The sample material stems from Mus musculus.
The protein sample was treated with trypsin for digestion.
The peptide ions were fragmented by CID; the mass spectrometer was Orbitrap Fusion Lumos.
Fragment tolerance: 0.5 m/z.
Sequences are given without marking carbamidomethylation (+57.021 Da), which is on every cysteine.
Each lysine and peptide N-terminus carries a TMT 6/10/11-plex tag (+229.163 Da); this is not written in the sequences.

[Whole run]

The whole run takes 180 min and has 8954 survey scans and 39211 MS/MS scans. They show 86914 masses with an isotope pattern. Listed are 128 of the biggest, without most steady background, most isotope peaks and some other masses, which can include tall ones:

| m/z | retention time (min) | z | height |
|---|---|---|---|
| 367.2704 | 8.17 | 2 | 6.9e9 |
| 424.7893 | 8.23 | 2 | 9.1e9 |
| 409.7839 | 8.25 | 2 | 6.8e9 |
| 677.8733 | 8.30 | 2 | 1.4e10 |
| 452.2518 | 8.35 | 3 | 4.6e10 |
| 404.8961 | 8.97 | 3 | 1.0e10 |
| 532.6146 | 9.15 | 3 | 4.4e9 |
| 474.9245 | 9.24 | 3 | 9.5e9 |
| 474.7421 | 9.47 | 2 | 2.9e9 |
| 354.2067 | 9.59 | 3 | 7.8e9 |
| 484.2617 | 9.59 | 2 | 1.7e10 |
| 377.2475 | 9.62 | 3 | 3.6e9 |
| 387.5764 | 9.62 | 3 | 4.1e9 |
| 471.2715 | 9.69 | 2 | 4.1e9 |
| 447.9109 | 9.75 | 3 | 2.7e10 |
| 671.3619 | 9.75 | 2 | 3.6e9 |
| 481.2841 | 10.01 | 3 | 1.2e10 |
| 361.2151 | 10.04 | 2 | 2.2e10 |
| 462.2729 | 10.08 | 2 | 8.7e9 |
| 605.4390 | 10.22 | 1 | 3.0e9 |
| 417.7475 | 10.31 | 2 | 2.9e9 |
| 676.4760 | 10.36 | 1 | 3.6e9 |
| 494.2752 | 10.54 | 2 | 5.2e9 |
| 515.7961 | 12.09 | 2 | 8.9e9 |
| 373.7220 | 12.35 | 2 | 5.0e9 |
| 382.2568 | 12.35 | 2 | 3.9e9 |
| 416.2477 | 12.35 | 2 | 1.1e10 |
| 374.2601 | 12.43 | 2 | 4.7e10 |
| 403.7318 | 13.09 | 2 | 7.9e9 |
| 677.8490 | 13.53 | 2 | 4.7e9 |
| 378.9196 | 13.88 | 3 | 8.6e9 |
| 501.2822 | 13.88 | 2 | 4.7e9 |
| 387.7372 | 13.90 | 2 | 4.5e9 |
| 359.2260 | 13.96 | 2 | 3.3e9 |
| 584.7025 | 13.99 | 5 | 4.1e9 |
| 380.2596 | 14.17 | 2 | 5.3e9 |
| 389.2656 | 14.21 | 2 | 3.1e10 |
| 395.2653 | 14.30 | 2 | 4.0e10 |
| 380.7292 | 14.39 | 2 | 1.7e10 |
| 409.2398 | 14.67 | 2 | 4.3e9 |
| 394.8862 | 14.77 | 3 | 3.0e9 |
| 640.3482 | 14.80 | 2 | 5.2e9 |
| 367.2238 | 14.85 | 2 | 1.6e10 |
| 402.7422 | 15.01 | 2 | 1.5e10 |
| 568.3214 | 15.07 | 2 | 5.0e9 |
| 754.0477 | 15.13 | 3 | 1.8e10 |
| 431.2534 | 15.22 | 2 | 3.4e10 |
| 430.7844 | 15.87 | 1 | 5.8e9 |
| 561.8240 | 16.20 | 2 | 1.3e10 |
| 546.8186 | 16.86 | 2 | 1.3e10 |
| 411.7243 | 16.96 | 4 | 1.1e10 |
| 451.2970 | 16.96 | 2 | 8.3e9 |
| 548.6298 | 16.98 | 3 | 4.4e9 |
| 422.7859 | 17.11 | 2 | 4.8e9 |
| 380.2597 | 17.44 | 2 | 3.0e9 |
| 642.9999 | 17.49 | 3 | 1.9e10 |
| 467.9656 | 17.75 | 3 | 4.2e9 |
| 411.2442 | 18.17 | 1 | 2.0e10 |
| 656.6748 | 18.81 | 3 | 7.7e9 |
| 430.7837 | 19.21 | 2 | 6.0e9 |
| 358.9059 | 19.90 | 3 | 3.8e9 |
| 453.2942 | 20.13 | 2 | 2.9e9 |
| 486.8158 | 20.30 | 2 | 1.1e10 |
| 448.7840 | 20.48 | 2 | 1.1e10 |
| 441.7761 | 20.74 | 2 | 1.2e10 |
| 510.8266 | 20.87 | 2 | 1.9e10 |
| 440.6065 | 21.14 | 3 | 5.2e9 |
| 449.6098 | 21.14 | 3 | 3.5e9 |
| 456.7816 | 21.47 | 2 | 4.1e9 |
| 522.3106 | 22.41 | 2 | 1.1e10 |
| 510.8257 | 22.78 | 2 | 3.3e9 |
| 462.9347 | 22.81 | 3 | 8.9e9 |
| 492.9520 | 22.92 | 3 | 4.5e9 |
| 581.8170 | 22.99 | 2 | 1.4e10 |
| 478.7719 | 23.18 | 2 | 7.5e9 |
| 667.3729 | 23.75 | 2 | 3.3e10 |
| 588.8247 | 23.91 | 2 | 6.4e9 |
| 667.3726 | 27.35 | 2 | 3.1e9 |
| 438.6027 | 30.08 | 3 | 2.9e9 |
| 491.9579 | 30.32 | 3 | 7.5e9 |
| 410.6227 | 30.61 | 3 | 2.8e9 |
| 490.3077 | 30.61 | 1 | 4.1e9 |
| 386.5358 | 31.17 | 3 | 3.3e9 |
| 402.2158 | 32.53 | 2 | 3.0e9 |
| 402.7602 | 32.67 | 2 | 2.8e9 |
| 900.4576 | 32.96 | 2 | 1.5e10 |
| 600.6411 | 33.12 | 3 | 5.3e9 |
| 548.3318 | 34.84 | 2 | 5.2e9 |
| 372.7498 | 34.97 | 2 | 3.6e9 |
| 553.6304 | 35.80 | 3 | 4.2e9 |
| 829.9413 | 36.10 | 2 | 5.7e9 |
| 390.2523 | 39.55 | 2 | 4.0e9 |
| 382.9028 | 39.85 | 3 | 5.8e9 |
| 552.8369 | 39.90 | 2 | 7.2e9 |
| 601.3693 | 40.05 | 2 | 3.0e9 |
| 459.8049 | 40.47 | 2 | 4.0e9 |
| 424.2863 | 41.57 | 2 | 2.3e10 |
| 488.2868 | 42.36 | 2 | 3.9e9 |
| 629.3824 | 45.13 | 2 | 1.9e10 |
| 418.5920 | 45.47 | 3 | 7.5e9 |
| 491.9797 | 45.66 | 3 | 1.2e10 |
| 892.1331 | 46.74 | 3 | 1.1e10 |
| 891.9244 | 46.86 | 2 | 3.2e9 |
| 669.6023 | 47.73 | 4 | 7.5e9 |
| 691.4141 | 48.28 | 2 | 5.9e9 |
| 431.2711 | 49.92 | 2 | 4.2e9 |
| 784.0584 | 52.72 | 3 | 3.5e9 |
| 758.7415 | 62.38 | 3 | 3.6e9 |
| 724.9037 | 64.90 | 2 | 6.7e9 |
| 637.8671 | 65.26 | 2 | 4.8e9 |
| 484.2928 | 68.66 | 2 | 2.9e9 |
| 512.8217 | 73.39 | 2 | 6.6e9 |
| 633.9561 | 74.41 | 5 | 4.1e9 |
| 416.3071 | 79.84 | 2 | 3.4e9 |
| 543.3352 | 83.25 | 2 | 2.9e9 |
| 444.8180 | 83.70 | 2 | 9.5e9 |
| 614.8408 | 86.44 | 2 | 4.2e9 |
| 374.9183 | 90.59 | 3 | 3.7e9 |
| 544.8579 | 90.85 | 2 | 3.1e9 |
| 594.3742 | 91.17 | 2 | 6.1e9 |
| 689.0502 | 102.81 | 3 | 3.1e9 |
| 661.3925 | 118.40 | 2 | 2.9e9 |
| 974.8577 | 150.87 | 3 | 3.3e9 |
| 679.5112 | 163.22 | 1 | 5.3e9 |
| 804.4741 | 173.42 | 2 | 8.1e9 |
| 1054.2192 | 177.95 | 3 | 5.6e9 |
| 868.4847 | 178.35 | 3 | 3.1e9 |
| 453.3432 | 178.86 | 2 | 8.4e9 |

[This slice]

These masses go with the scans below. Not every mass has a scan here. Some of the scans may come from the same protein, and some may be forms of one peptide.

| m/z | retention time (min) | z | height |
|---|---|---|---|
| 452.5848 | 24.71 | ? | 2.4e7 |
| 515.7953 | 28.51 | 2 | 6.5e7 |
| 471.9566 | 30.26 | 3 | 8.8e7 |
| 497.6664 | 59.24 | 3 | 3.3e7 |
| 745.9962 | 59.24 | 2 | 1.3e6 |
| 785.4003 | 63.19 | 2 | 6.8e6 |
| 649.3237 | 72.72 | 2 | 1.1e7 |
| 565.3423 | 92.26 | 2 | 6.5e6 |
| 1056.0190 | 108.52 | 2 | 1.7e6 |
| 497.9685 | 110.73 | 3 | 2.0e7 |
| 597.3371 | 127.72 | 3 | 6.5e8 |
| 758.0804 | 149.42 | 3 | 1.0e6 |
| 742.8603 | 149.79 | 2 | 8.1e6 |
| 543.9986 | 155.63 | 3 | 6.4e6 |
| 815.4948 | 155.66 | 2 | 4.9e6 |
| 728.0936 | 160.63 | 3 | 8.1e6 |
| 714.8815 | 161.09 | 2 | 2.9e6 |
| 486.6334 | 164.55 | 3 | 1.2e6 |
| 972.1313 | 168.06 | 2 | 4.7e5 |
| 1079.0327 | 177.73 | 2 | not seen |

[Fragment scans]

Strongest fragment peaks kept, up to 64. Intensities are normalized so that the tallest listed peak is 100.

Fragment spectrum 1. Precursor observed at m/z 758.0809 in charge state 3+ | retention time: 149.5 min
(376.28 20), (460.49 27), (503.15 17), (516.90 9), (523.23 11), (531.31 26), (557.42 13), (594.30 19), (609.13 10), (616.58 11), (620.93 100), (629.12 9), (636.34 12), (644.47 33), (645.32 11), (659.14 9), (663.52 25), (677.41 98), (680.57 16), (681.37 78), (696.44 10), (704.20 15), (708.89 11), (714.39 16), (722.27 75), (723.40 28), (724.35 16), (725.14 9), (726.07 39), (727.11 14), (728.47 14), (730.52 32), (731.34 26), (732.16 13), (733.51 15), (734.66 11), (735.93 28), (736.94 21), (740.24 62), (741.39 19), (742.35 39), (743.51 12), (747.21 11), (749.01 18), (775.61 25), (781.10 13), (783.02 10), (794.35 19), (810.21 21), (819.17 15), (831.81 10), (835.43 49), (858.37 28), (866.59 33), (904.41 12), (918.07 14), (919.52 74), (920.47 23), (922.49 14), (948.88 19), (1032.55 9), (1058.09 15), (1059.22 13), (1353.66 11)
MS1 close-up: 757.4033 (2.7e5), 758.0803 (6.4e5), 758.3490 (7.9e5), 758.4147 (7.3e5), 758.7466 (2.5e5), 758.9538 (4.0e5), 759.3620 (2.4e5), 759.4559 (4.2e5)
Hits:
#1 VLDTHADSGDLPVSLM(+15.99)K (0.90)
Peaks accounted for: y1 at 376.28, y6^2 at 460.49, y7^2 at 516.90, y2 at 523.23, b3 at 557.42, b10^2 at 620.93, y3 at 636.34, b11^2 at 677.41, y11^2 at 704.20, b12^2 at 726.07, y12-H2O^2 at 730.52, b13^2 at 775.61, b14^2 at 819.17, y14^2 at 858.37, b6 or b15-H2O^2 at 866.59, y6 at 919.52, y6 isotope at 920.47, b16^2 at 948.88, y7 at 1032.55, b11 at 1353.66

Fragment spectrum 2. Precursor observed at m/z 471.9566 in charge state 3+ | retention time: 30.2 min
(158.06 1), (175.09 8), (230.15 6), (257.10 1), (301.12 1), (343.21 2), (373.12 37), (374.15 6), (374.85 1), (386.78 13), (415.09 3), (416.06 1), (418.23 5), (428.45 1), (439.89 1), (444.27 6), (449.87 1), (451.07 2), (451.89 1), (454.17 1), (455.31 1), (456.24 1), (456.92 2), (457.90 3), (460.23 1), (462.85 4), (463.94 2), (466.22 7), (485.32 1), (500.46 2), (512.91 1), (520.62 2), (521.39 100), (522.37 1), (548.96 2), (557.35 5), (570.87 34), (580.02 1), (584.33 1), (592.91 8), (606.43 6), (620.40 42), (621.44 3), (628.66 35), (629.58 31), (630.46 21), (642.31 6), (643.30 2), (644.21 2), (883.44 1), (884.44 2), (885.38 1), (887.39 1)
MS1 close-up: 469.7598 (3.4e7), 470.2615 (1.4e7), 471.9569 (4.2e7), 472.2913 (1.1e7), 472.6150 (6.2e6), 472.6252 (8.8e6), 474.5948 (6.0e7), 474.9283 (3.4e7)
Hits:
#1 ANKPGDVVR (0.99)
Peaks accounted for: y1 at 175.09, y3 at 373.12, y3 isotope at 374.15, b3^2 at 386.78, b2 at 415.09, parent-H2O^3 at 466.22, y7^2 at 500.46, b6^2 at 521.39, y8^2 at 557.35, b7^2 at 570.87, b8^2 at 620.40, y6 at 642.31, y6 isotope at 643.30

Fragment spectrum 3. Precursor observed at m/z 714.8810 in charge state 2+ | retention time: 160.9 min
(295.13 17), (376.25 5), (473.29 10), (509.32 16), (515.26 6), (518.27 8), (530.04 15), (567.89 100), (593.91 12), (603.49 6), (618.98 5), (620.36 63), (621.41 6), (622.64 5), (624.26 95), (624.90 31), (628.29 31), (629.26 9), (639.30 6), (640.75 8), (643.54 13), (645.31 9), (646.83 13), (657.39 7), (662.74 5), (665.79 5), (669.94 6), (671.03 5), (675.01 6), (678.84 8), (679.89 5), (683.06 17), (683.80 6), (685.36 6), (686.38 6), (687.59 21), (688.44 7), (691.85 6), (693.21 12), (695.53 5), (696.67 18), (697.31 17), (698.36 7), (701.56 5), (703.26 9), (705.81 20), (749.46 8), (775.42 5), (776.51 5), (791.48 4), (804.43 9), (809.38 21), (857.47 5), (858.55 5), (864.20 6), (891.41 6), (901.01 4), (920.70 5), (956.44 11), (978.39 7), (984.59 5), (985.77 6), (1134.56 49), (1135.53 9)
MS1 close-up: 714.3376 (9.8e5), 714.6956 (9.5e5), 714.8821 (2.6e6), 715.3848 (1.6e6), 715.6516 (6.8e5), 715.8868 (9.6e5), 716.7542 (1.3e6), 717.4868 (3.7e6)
Hits:
#1 TAAFPSSSGVLY (0.99)
Peaks accounted for: y2 at 295.13, y3-H2O at 376.25, b3 at 473.29, b4 at 620.36, b4 isotope at 621.41, parent-H2O^2 at 705.81, b6 at 804.43, y8 at 809.38, b7 at 891.41, y9 at 956.44, b8 at 978.39, b10 at 1134.56, b10 isotope at 1135.53

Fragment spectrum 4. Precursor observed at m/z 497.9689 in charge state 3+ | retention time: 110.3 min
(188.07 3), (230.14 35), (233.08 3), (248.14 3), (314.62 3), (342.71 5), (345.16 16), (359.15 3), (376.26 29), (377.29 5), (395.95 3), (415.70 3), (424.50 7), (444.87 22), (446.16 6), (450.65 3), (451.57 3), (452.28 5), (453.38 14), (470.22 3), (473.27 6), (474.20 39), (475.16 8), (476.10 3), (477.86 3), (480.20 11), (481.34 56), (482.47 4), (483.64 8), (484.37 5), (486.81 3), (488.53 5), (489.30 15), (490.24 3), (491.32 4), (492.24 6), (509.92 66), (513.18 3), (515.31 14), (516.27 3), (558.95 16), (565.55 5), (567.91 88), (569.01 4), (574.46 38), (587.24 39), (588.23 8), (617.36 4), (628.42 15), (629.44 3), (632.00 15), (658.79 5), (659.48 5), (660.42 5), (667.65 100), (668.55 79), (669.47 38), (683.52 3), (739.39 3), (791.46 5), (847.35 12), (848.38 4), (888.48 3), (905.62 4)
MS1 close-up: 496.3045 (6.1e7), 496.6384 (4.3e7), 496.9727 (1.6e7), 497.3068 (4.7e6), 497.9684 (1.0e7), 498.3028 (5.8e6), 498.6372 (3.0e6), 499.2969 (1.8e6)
Hits:
#1 DEIPYLRK (0.99)
Peaks accounted for: b4^2 at 342.71, b1 at 345.16, y1 at 376.26, y1 isotope at 377.29, y5^2 at 453.38, b2 at 474.20, b2 isotope at 475.16, y6^2 at 509.92, y2-NH3 at 515.31, y2-NH3 isotope at 516.27, b7^2 at 558.95, y7^2 at 574.46, b3 at 587.24, b3 isotope at 588.23, y3-NH3 at 628.42, y3-NH3 isotope at 629.44, b5 at 847.35, b5 isotope at 848.38, y5 at 905.62

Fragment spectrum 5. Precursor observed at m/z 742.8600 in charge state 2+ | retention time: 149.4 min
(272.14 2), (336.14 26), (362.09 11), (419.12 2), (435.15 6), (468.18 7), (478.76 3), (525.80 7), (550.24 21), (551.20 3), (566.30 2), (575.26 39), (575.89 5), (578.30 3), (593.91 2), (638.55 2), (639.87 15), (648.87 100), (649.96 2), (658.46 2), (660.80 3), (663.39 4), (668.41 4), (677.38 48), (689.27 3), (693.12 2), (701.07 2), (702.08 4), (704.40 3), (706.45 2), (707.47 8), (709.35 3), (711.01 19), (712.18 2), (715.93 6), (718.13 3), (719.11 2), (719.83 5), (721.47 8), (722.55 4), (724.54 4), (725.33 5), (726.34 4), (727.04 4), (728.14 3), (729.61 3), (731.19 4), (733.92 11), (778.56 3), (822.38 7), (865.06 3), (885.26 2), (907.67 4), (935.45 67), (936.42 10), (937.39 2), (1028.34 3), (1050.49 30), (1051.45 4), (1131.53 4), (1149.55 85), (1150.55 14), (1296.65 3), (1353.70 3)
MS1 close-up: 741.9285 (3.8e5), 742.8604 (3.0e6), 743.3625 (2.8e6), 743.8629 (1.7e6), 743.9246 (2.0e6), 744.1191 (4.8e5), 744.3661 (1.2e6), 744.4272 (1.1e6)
Hits:
#1 YGQEDIDVM(+15.99)GL (0.99)
Peaks accounted for: y3 at 336.14, y4 at 435.15, y5 at 550.24, y5 isotope at 551.20, b3 at 578.30, y6 at 663.39, b4-H2O at 689.27, b4 at 707.47, parent-H2O^2 at 733.92, b5 at 822.38, b6 at 935.45, b6 isotope at 936.42, b7 at 1050.49, b7 isotope at 1051.45, b8-H2O at 1131.53, b8 at 1149.55, b8 isotope at 1150.55, b9 at 1296.65, b10 at 1353.70

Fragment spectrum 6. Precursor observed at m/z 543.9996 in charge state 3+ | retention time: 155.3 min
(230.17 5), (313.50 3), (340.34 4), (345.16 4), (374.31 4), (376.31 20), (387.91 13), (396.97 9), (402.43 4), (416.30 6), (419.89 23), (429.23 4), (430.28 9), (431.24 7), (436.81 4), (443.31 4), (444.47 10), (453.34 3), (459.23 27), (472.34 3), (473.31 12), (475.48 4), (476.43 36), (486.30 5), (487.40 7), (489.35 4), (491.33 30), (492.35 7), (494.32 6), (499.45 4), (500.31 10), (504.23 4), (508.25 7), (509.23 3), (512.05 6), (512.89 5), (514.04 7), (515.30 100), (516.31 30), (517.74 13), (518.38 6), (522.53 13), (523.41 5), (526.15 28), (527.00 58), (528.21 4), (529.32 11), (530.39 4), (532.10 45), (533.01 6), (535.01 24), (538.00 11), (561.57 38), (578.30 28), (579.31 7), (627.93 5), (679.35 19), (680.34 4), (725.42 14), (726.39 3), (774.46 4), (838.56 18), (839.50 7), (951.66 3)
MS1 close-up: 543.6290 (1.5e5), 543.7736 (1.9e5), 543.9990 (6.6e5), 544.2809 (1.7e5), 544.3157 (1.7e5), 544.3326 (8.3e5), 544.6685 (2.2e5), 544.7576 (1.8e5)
Hits:
#1 AEVPVLLTSDK (0.99)
Peaks accounted for: y1 at 376.31, y5-H2O^2 at 387.91, y5^2 at 396.97, b6^2 at 419.89, b2 at 430.28, y6-H2O^2 at 444.47, y6^2 at 453.34, y2-H2O at 473.31, b7^2 at 476.43, y2 at 491.33, y2 isotope at 492.35, b8^2 at 527.00, b3 at 529.32, b3 isotope at 530.39, parent-H2O^3 at 538.00, b9-H2O^2 at 561.57, y3 at 578.30, y3 isotope at 579.31, b10^2 at 627.93, y4 at 679.35, y4 isotope at 680.34, b5 at 725.42, b5 isotope at 726.39, y5-H2O at 774.46, b6 at 838.56, b6 isotope at 839.50, b7 at 951.66

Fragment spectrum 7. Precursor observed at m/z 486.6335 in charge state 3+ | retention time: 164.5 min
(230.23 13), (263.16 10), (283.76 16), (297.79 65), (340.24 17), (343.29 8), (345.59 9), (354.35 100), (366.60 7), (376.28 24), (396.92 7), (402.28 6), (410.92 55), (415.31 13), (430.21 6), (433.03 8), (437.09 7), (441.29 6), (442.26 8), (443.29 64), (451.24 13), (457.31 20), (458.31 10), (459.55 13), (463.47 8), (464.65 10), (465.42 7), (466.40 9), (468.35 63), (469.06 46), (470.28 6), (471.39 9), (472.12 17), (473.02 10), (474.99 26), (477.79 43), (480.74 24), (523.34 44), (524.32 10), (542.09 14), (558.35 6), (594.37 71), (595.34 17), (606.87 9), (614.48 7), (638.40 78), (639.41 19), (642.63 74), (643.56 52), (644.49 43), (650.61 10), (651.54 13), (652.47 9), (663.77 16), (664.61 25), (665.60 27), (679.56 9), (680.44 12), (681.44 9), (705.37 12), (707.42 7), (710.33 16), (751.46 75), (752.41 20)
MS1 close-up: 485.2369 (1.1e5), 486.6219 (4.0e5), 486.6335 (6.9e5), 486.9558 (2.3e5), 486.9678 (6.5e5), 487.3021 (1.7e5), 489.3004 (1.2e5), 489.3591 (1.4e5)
Hits:
#1 LNHLLDFK (0.99)
Peaks accounted for: b3^2 at 297.79, b1 at 343.29, b4^2 at 354.35, y1 at 376.28, b5^2 at 410.92, y5^2 at 433.03, b2 at 457.31, b6^2 at 468.35, parent-H2O^3 at 480.74, y2 at 523.34, y2 isotope at 524.32, b7^2 at 542.09, y7^2 at 558.35, b3 at 594.37, b3 isotope at 595.34, y3 at 638.40, y3 isotope at 639.41, b4 at 707.42, y4 at 751.46, y4 isotope at 752.41

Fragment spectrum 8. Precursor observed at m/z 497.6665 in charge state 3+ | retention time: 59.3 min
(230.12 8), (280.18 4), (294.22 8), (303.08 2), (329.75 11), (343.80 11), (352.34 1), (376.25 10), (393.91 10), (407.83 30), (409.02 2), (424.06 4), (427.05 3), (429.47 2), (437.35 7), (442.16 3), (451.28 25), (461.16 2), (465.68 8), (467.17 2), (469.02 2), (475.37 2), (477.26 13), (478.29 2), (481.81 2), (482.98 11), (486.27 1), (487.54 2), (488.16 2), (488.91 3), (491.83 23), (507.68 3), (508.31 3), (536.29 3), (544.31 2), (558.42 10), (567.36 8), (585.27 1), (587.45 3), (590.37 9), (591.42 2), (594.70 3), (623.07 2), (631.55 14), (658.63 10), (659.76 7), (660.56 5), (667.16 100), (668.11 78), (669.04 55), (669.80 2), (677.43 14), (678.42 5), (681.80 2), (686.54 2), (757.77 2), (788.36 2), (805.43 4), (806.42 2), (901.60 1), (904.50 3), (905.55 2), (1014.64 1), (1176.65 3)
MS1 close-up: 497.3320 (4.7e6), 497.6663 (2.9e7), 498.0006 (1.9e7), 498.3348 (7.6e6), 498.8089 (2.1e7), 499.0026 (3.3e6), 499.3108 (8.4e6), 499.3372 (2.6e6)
Hits:
#1 KVQSLTK (0.99)
Peaks accounted for: b1^2 at 294.22, b2^2 at 343.80, y1 at 376.25, b3^2 at 407.83, b4^2 at 451.28, y2 at 477.26, y2 isotope at 478.29, parent-H2O^3 at 491.83, b5^2 at 507.68, b6^2 at 558.42, b1 at 587.45, y3 at 590.37, y3 isotope at 591.42, a2 at 658.63, y4 at 677.43, y4 isotope at 678.42, b2 at 686.54, y5 at 805.43, y5 isotope at 806.42, b4 at 901.60, y6 at 904.50, y6 isotope at 905.55, b5 at 1014.64

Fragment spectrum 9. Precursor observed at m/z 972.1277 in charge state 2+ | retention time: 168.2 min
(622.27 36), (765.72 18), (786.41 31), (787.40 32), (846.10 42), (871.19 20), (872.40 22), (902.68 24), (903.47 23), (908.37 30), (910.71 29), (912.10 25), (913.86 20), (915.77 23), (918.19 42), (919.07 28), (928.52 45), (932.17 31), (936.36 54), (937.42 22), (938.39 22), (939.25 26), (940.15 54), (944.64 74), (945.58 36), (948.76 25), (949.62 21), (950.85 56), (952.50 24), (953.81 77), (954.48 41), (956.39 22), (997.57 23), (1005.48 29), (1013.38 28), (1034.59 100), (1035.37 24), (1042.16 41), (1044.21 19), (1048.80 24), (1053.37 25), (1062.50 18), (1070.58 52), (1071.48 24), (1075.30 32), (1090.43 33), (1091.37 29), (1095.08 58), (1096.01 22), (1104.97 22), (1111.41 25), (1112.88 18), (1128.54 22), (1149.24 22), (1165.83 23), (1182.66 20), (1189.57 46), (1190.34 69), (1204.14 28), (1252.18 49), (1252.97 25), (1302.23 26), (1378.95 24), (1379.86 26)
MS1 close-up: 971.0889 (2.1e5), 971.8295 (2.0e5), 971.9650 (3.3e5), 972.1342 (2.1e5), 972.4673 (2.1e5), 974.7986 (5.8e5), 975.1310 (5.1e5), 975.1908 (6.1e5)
Hits: none found

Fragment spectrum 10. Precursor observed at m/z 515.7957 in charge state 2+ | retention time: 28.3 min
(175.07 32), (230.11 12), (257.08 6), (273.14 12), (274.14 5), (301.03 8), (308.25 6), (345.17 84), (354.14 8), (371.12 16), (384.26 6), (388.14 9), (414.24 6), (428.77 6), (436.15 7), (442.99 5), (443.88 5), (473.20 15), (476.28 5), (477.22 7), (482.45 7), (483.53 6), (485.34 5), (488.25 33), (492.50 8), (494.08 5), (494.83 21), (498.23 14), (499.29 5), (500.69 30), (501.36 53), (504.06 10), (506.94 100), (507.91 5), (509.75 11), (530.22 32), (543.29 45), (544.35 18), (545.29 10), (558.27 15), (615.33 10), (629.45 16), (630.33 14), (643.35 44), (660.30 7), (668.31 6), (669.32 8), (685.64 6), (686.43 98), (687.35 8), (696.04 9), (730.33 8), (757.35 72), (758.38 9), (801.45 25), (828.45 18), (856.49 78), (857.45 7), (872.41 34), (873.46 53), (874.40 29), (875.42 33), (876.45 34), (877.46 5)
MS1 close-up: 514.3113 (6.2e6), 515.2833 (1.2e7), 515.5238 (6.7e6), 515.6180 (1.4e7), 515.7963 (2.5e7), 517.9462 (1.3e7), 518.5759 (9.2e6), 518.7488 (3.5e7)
Hits:
#1 DQGINVR (0.99)
Peaks accounted for: y1 at 175.07, y2-NH3 at 257.08, y2 at 274.14, b1 at 345.17, y3-NH3 at 371.12, y3 at 388.14, b2 at 473.20, y4 at 501.36, parent-H2O^2 at 506.94, b3 at 530.22, y5 at 558.27, a4 at 615.33, b4 at 643.35, y6-H2O at 668.31, y6-NH3 at 669.32, y6 at 686.43, y6 isotope at 687.35, b5 at 757.35, b5 isotope at 758.38, a6 at 828.45, b6 at 856.49, b6 isotope at 857.45

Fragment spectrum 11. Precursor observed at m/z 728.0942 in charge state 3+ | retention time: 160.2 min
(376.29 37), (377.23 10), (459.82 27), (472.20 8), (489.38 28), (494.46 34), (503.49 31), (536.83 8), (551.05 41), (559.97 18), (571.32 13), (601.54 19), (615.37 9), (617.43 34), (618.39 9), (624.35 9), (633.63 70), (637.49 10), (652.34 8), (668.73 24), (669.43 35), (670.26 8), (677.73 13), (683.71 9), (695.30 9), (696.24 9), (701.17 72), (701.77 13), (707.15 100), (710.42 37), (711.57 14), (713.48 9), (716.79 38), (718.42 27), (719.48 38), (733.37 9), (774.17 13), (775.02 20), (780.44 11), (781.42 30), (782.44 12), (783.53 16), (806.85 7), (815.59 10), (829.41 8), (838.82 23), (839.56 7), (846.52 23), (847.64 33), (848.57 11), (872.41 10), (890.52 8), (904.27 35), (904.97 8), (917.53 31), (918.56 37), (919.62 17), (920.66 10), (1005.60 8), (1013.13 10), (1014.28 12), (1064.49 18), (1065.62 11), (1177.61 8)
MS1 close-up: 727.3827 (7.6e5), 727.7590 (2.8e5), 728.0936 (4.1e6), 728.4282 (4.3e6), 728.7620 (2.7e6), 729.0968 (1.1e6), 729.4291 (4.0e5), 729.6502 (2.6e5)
Hits:
#1 IEVPLHSLM(+15.99)AQTQLK (0.99)
Peaks accounted for: y1 at 376.29, y1 isotope at 377.23, b2 at 472.20, y2 at 489.38, b7-H2O^2 at 494.46, b7^2 at 503.49, b8-H2O^2 at 551.05, b8^2 at 559.97, b3 at 571.32, y3 at 617.43, y3 isotope at 618.39, b9^2 at 633.63, y10^2 at 701.17, y4 at 718.42, b11^2 at 733.37, b5 at 781.42, b5 isotope at 782.44, b12^2 at 783.53, y12^2 at 806.85, y5 at 846.52, b13^2 at 847.64, a6 at 890.52, b14^2 at 904.27, y6 at 917.53, b6 at 918.56, b6 isotope at 919.62, b7 at 1005.60, y7 at 1064.49, y7 isotope at 1065.62, y8 at 1177.61

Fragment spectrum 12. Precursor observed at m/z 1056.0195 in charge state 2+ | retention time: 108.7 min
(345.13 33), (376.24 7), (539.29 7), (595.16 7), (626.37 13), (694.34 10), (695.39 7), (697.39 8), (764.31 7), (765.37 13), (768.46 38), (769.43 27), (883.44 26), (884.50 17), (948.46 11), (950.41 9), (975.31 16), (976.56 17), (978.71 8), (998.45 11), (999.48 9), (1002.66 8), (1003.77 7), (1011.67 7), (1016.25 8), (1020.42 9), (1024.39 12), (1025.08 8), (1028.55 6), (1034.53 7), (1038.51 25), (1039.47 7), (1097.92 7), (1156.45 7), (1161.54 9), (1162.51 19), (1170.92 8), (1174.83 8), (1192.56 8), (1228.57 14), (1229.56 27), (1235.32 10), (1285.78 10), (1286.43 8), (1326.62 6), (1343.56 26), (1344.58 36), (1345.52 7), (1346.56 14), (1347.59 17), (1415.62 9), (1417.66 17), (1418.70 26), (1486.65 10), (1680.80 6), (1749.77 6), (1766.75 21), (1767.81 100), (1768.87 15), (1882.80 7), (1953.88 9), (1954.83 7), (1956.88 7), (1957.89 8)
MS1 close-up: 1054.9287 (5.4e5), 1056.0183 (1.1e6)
Hits:
#1 N(+0.98)SYVAGQYDDAASYK (0.98)
Peaks accounted for: b1 at 345.13, y1 at 376.24, y2 at 539.29, b3 at 595.16, y3 at 626.37, b4 at 694.34, y4 at 697.39, b5 at 765.37, y5 at 768.46, y6 at 883.44, y6 isotope at 884.50, b7 at 950.41, y7 at 998.45, y7 isotope at 999.48, y8 at 1161.54, b9 at 1228.57, b10-NH3 at 1326.62, b10 at 1343.56, y10 at 1346.56, y11 at 1417.66, y14-NH3 at 1749.77, y14 at 1766.75

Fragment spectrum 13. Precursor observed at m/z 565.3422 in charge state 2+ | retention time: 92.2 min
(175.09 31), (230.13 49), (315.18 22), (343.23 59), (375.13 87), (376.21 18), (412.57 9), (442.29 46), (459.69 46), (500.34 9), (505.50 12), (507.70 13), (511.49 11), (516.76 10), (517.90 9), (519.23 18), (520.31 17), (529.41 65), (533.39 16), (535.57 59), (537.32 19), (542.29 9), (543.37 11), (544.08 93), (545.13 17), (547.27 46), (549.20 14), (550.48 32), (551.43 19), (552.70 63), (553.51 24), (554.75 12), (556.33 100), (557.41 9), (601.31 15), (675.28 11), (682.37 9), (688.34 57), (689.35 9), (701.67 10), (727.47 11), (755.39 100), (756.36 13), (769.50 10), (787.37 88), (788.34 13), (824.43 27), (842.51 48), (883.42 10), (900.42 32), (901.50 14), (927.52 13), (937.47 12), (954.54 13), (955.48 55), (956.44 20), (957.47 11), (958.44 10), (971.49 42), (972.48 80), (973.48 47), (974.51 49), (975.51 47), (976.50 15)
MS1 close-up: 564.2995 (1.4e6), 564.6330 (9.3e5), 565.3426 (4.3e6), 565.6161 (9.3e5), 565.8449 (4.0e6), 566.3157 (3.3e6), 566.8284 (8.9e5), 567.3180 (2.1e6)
Hits:
#1 LVSPESIR (0.98)
Peaks accounted for: y1 at 175.09, a1 at 315.18, b1 at 343.23, y3 at 375.13, y3 isotope at 376.21, b2 at 442.29, b3 at 529.41, parent-H2O^2 at 556.33, y5 at 601.31, y6 at 688.34, y6 isotope at 689.35, a5 at 727.47, b5 at 755.39, b5 isotope at 756.36, y7 at 787.37, y7 isotope at 788.34, b6-H2O at 824.43, b6 at 842.51, a7 at 927.52, b7-H2O at 937.47, b7 at 955.48, b7 isotope at 956.44

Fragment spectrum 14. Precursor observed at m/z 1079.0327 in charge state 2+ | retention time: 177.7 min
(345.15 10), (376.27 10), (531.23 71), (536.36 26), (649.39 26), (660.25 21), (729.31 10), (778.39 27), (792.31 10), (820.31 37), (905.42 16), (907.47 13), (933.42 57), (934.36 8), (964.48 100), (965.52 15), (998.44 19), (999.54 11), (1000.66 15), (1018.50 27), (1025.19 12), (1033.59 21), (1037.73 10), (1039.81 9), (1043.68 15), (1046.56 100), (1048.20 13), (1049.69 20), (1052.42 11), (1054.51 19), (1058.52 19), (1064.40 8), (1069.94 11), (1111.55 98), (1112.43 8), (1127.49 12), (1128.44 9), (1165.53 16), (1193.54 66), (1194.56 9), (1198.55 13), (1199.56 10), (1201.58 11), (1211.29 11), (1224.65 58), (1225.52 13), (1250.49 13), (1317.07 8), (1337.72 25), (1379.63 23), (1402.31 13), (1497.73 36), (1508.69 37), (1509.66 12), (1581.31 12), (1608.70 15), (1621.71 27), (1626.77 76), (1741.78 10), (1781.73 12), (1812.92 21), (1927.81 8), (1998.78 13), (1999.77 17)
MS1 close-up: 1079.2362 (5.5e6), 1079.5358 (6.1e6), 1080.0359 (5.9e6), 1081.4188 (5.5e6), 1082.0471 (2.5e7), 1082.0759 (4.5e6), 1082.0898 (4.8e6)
Hits:
#1 DADECLLFGEEICK (0.99)
Peaks accounted for: b1 at 345.15, y1 at 376.27, b3 at 531.23, y2 at 536.36, y3 at 649.39, b4 at 660.25, y4 at 778.39, a5 at 792.31, b5 at 820.31, a6 at 905.42, y5 at 907.47, b6 at 933.42, b6 isotope at 934.36, y6 at 964.48, y6 isotope at 965.52, a7 at 1018.50, b7 at 1046.56, parent-H2O^2 at 1069.94, y7 at 1111.55, y7 isotope at 1112.43, a8 at 1165.53, b8 at 1193.54, b8 isotope at 1194.56, y8 at 1224.65, y8 isotope at 1225.52, b9 at 1250.49, y9 at 1337.72, b10 at 1379.63, y10 at 1497.73, b11 at 1508.69, b11 isotope at 1509.66, y11-H2O at 1608.70, b12 at 1621.71, y11 at 1626.77, y12 at 1741.78, b13 at 1781.73, y13 at 1812.92

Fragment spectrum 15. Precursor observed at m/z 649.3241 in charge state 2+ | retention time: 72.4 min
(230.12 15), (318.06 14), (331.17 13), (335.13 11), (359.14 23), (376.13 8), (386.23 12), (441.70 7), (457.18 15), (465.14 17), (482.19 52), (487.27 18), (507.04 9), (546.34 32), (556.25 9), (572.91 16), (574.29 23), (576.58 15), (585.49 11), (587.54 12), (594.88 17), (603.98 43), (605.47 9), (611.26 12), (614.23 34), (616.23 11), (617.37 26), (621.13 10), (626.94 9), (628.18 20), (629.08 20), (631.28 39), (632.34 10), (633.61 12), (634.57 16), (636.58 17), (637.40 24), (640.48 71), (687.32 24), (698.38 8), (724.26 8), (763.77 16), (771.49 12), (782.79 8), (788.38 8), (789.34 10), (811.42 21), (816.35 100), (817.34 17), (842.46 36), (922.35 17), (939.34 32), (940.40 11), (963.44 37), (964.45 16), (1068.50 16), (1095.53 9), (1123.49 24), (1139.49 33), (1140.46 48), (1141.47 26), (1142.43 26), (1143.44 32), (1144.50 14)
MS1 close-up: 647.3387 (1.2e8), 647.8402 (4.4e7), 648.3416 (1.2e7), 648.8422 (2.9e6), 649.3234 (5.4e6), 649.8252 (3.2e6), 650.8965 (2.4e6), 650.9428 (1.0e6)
Hits:
#1 EQSLEFCR (0.99)
Peaks accounted for: y2-NH3 at 318.06, a1 at 331.17, y2 at 335.13, b1 at 359.14, y3-NH3 at 465.14, y3 at 482.19, b2 at 487.27, a3 at 546.34, b3-H2O at 556.25, b3 at 574.29, y4 at 611.26, parent-H2O^2 at 640.48, b4 at 687.32, y5 at 724.26, a5 at 788.38, y6 at 811.42, b5 at 816.35, b5 isotope at 817.34, y7-NH3 at 922.35, y7 at 939.34, y7 isotope at 940.40, b6 at 963.44, b6 isotope at 964.45, a7 at 1095.53, b7 at 1123.49

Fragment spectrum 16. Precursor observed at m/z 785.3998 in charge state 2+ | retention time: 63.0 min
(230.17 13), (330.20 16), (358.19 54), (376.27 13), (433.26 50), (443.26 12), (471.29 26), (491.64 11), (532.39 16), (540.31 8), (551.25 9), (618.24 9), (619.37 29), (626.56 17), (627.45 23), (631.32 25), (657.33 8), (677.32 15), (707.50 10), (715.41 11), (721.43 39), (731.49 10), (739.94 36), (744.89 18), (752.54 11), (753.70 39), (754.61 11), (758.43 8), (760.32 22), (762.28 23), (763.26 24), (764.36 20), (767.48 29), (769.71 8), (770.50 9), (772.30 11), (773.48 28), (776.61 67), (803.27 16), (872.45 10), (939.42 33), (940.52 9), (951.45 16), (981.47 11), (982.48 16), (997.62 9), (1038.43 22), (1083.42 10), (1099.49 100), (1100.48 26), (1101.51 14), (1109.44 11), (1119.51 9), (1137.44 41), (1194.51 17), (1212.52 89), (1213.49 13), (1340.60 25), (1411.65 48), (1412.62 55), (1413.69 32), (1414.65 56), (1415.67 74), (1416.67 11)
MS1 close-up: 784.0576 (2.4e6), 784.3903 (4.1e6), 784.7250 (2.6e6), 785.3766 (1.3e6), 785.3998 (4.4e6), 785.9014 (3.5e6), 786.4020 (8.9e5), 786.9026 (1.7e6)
Hits:
#1 QICCCSVGK (0.60)
#2 QLCCCSVGK (0.35)
Peaks accounted for, assuming the first: a1 at 330.20, b1 at 358.19, y1 at 376.27, y2 at 433.26, a2 at 443.26, b2 at 471.29, y3 at 532.39, y4 at 619.37, b3 at 631.32, parent-H2O^2 at 776.61, y6 at 939.42, y6 isotope at 940.52, b5 at 951.45, b6 at 1038.43, y7 at 1099.49, y7 isotope at 1100.48, a7 at 1109.44, b7-H2O at 1119.51, b7 at 1137.44, b8 at 1194.51, y8 at 1212.52, y8 isotope at 1213.49

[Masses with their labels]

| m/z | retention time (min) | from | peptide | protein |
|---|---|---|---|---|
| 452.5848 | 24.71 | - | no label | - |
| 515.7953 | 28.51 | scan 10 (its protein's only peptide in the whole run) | DQGINVR | Epn2 (rests on one peptide) |
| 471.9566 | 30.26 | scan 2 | ANKPGDVVR | Lap3 |
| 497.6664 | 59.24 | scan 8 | KVQSLTK | Slc1a3 |
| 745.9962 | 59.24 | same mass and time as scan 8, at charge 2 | KVQSLTK | Slc1a3 |
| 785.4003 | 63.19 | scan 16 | QICCCSVGK (I or L uncertain) | Ltbp1 (or a close relative) |
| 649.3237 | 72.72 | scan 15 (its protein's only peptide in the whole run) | EQSLEFCR | Cd5l (rests on one peptide) |
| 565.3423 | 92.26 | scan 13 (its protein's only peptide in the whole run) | LVSPESIR | Polg2 (rests on one peptide) |
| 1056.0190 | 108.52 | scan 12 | N(+0.98)SYVAGQYDDAASYK | G6pdx |
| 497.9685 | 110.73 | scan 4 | DEIPYLRK | Lap3 |
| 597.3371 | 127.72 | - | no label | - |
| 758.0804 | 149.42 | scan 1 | VLDTHADSGDLPVSLM(+15.99)K | Map4 |
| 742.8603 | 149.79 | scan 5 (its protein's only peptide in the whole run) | YGQEDIDVM(+15.99)GL | Sag (rests on one peptide) |
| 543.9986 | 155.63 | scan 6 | AEVPVLLTSDK | Map4 |
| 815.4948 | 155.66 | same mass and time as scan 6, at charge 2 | AEVPVLLTSDK | Map4 |
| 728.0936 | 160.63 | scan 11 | IEVPLHSLM(+15.99)AQTQLK | Hsph1 |
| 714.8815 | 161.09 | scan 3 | TAAFPSSSGVLY | Syne1 |
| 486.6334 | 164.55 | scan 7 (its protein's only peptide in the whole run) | LNHLLDFK | Rpgrip1 (rests on one peptide) |
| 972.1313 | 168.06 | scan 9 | no label | - |
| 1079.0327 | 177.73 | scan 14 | DADECLLFGEEICK | Ltbp1 |

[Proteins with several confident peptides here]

- Scans 1 and 6: 2 peptides of Microtubule-associated protein (Map4, A0A0G2JFH2). These scans cover residues 413-423 and 909-925 of its 1441 residues.
- Scans 2 and 4: 2 peptides of Cytosol aminopeptidase (Lap3, Q9CPY7). These scans cover residues 343-351 and 490-497 of its 519 residues.
- Scans 14 and 16: 2 peptides of Latent-transforming growth factor beta-binding protein 1 (Ltbp1, Q8CG19). These scans cover residues 692-700 and 1415-1428 of its 1712 residues. 1 of the peptides could also come from a close relative.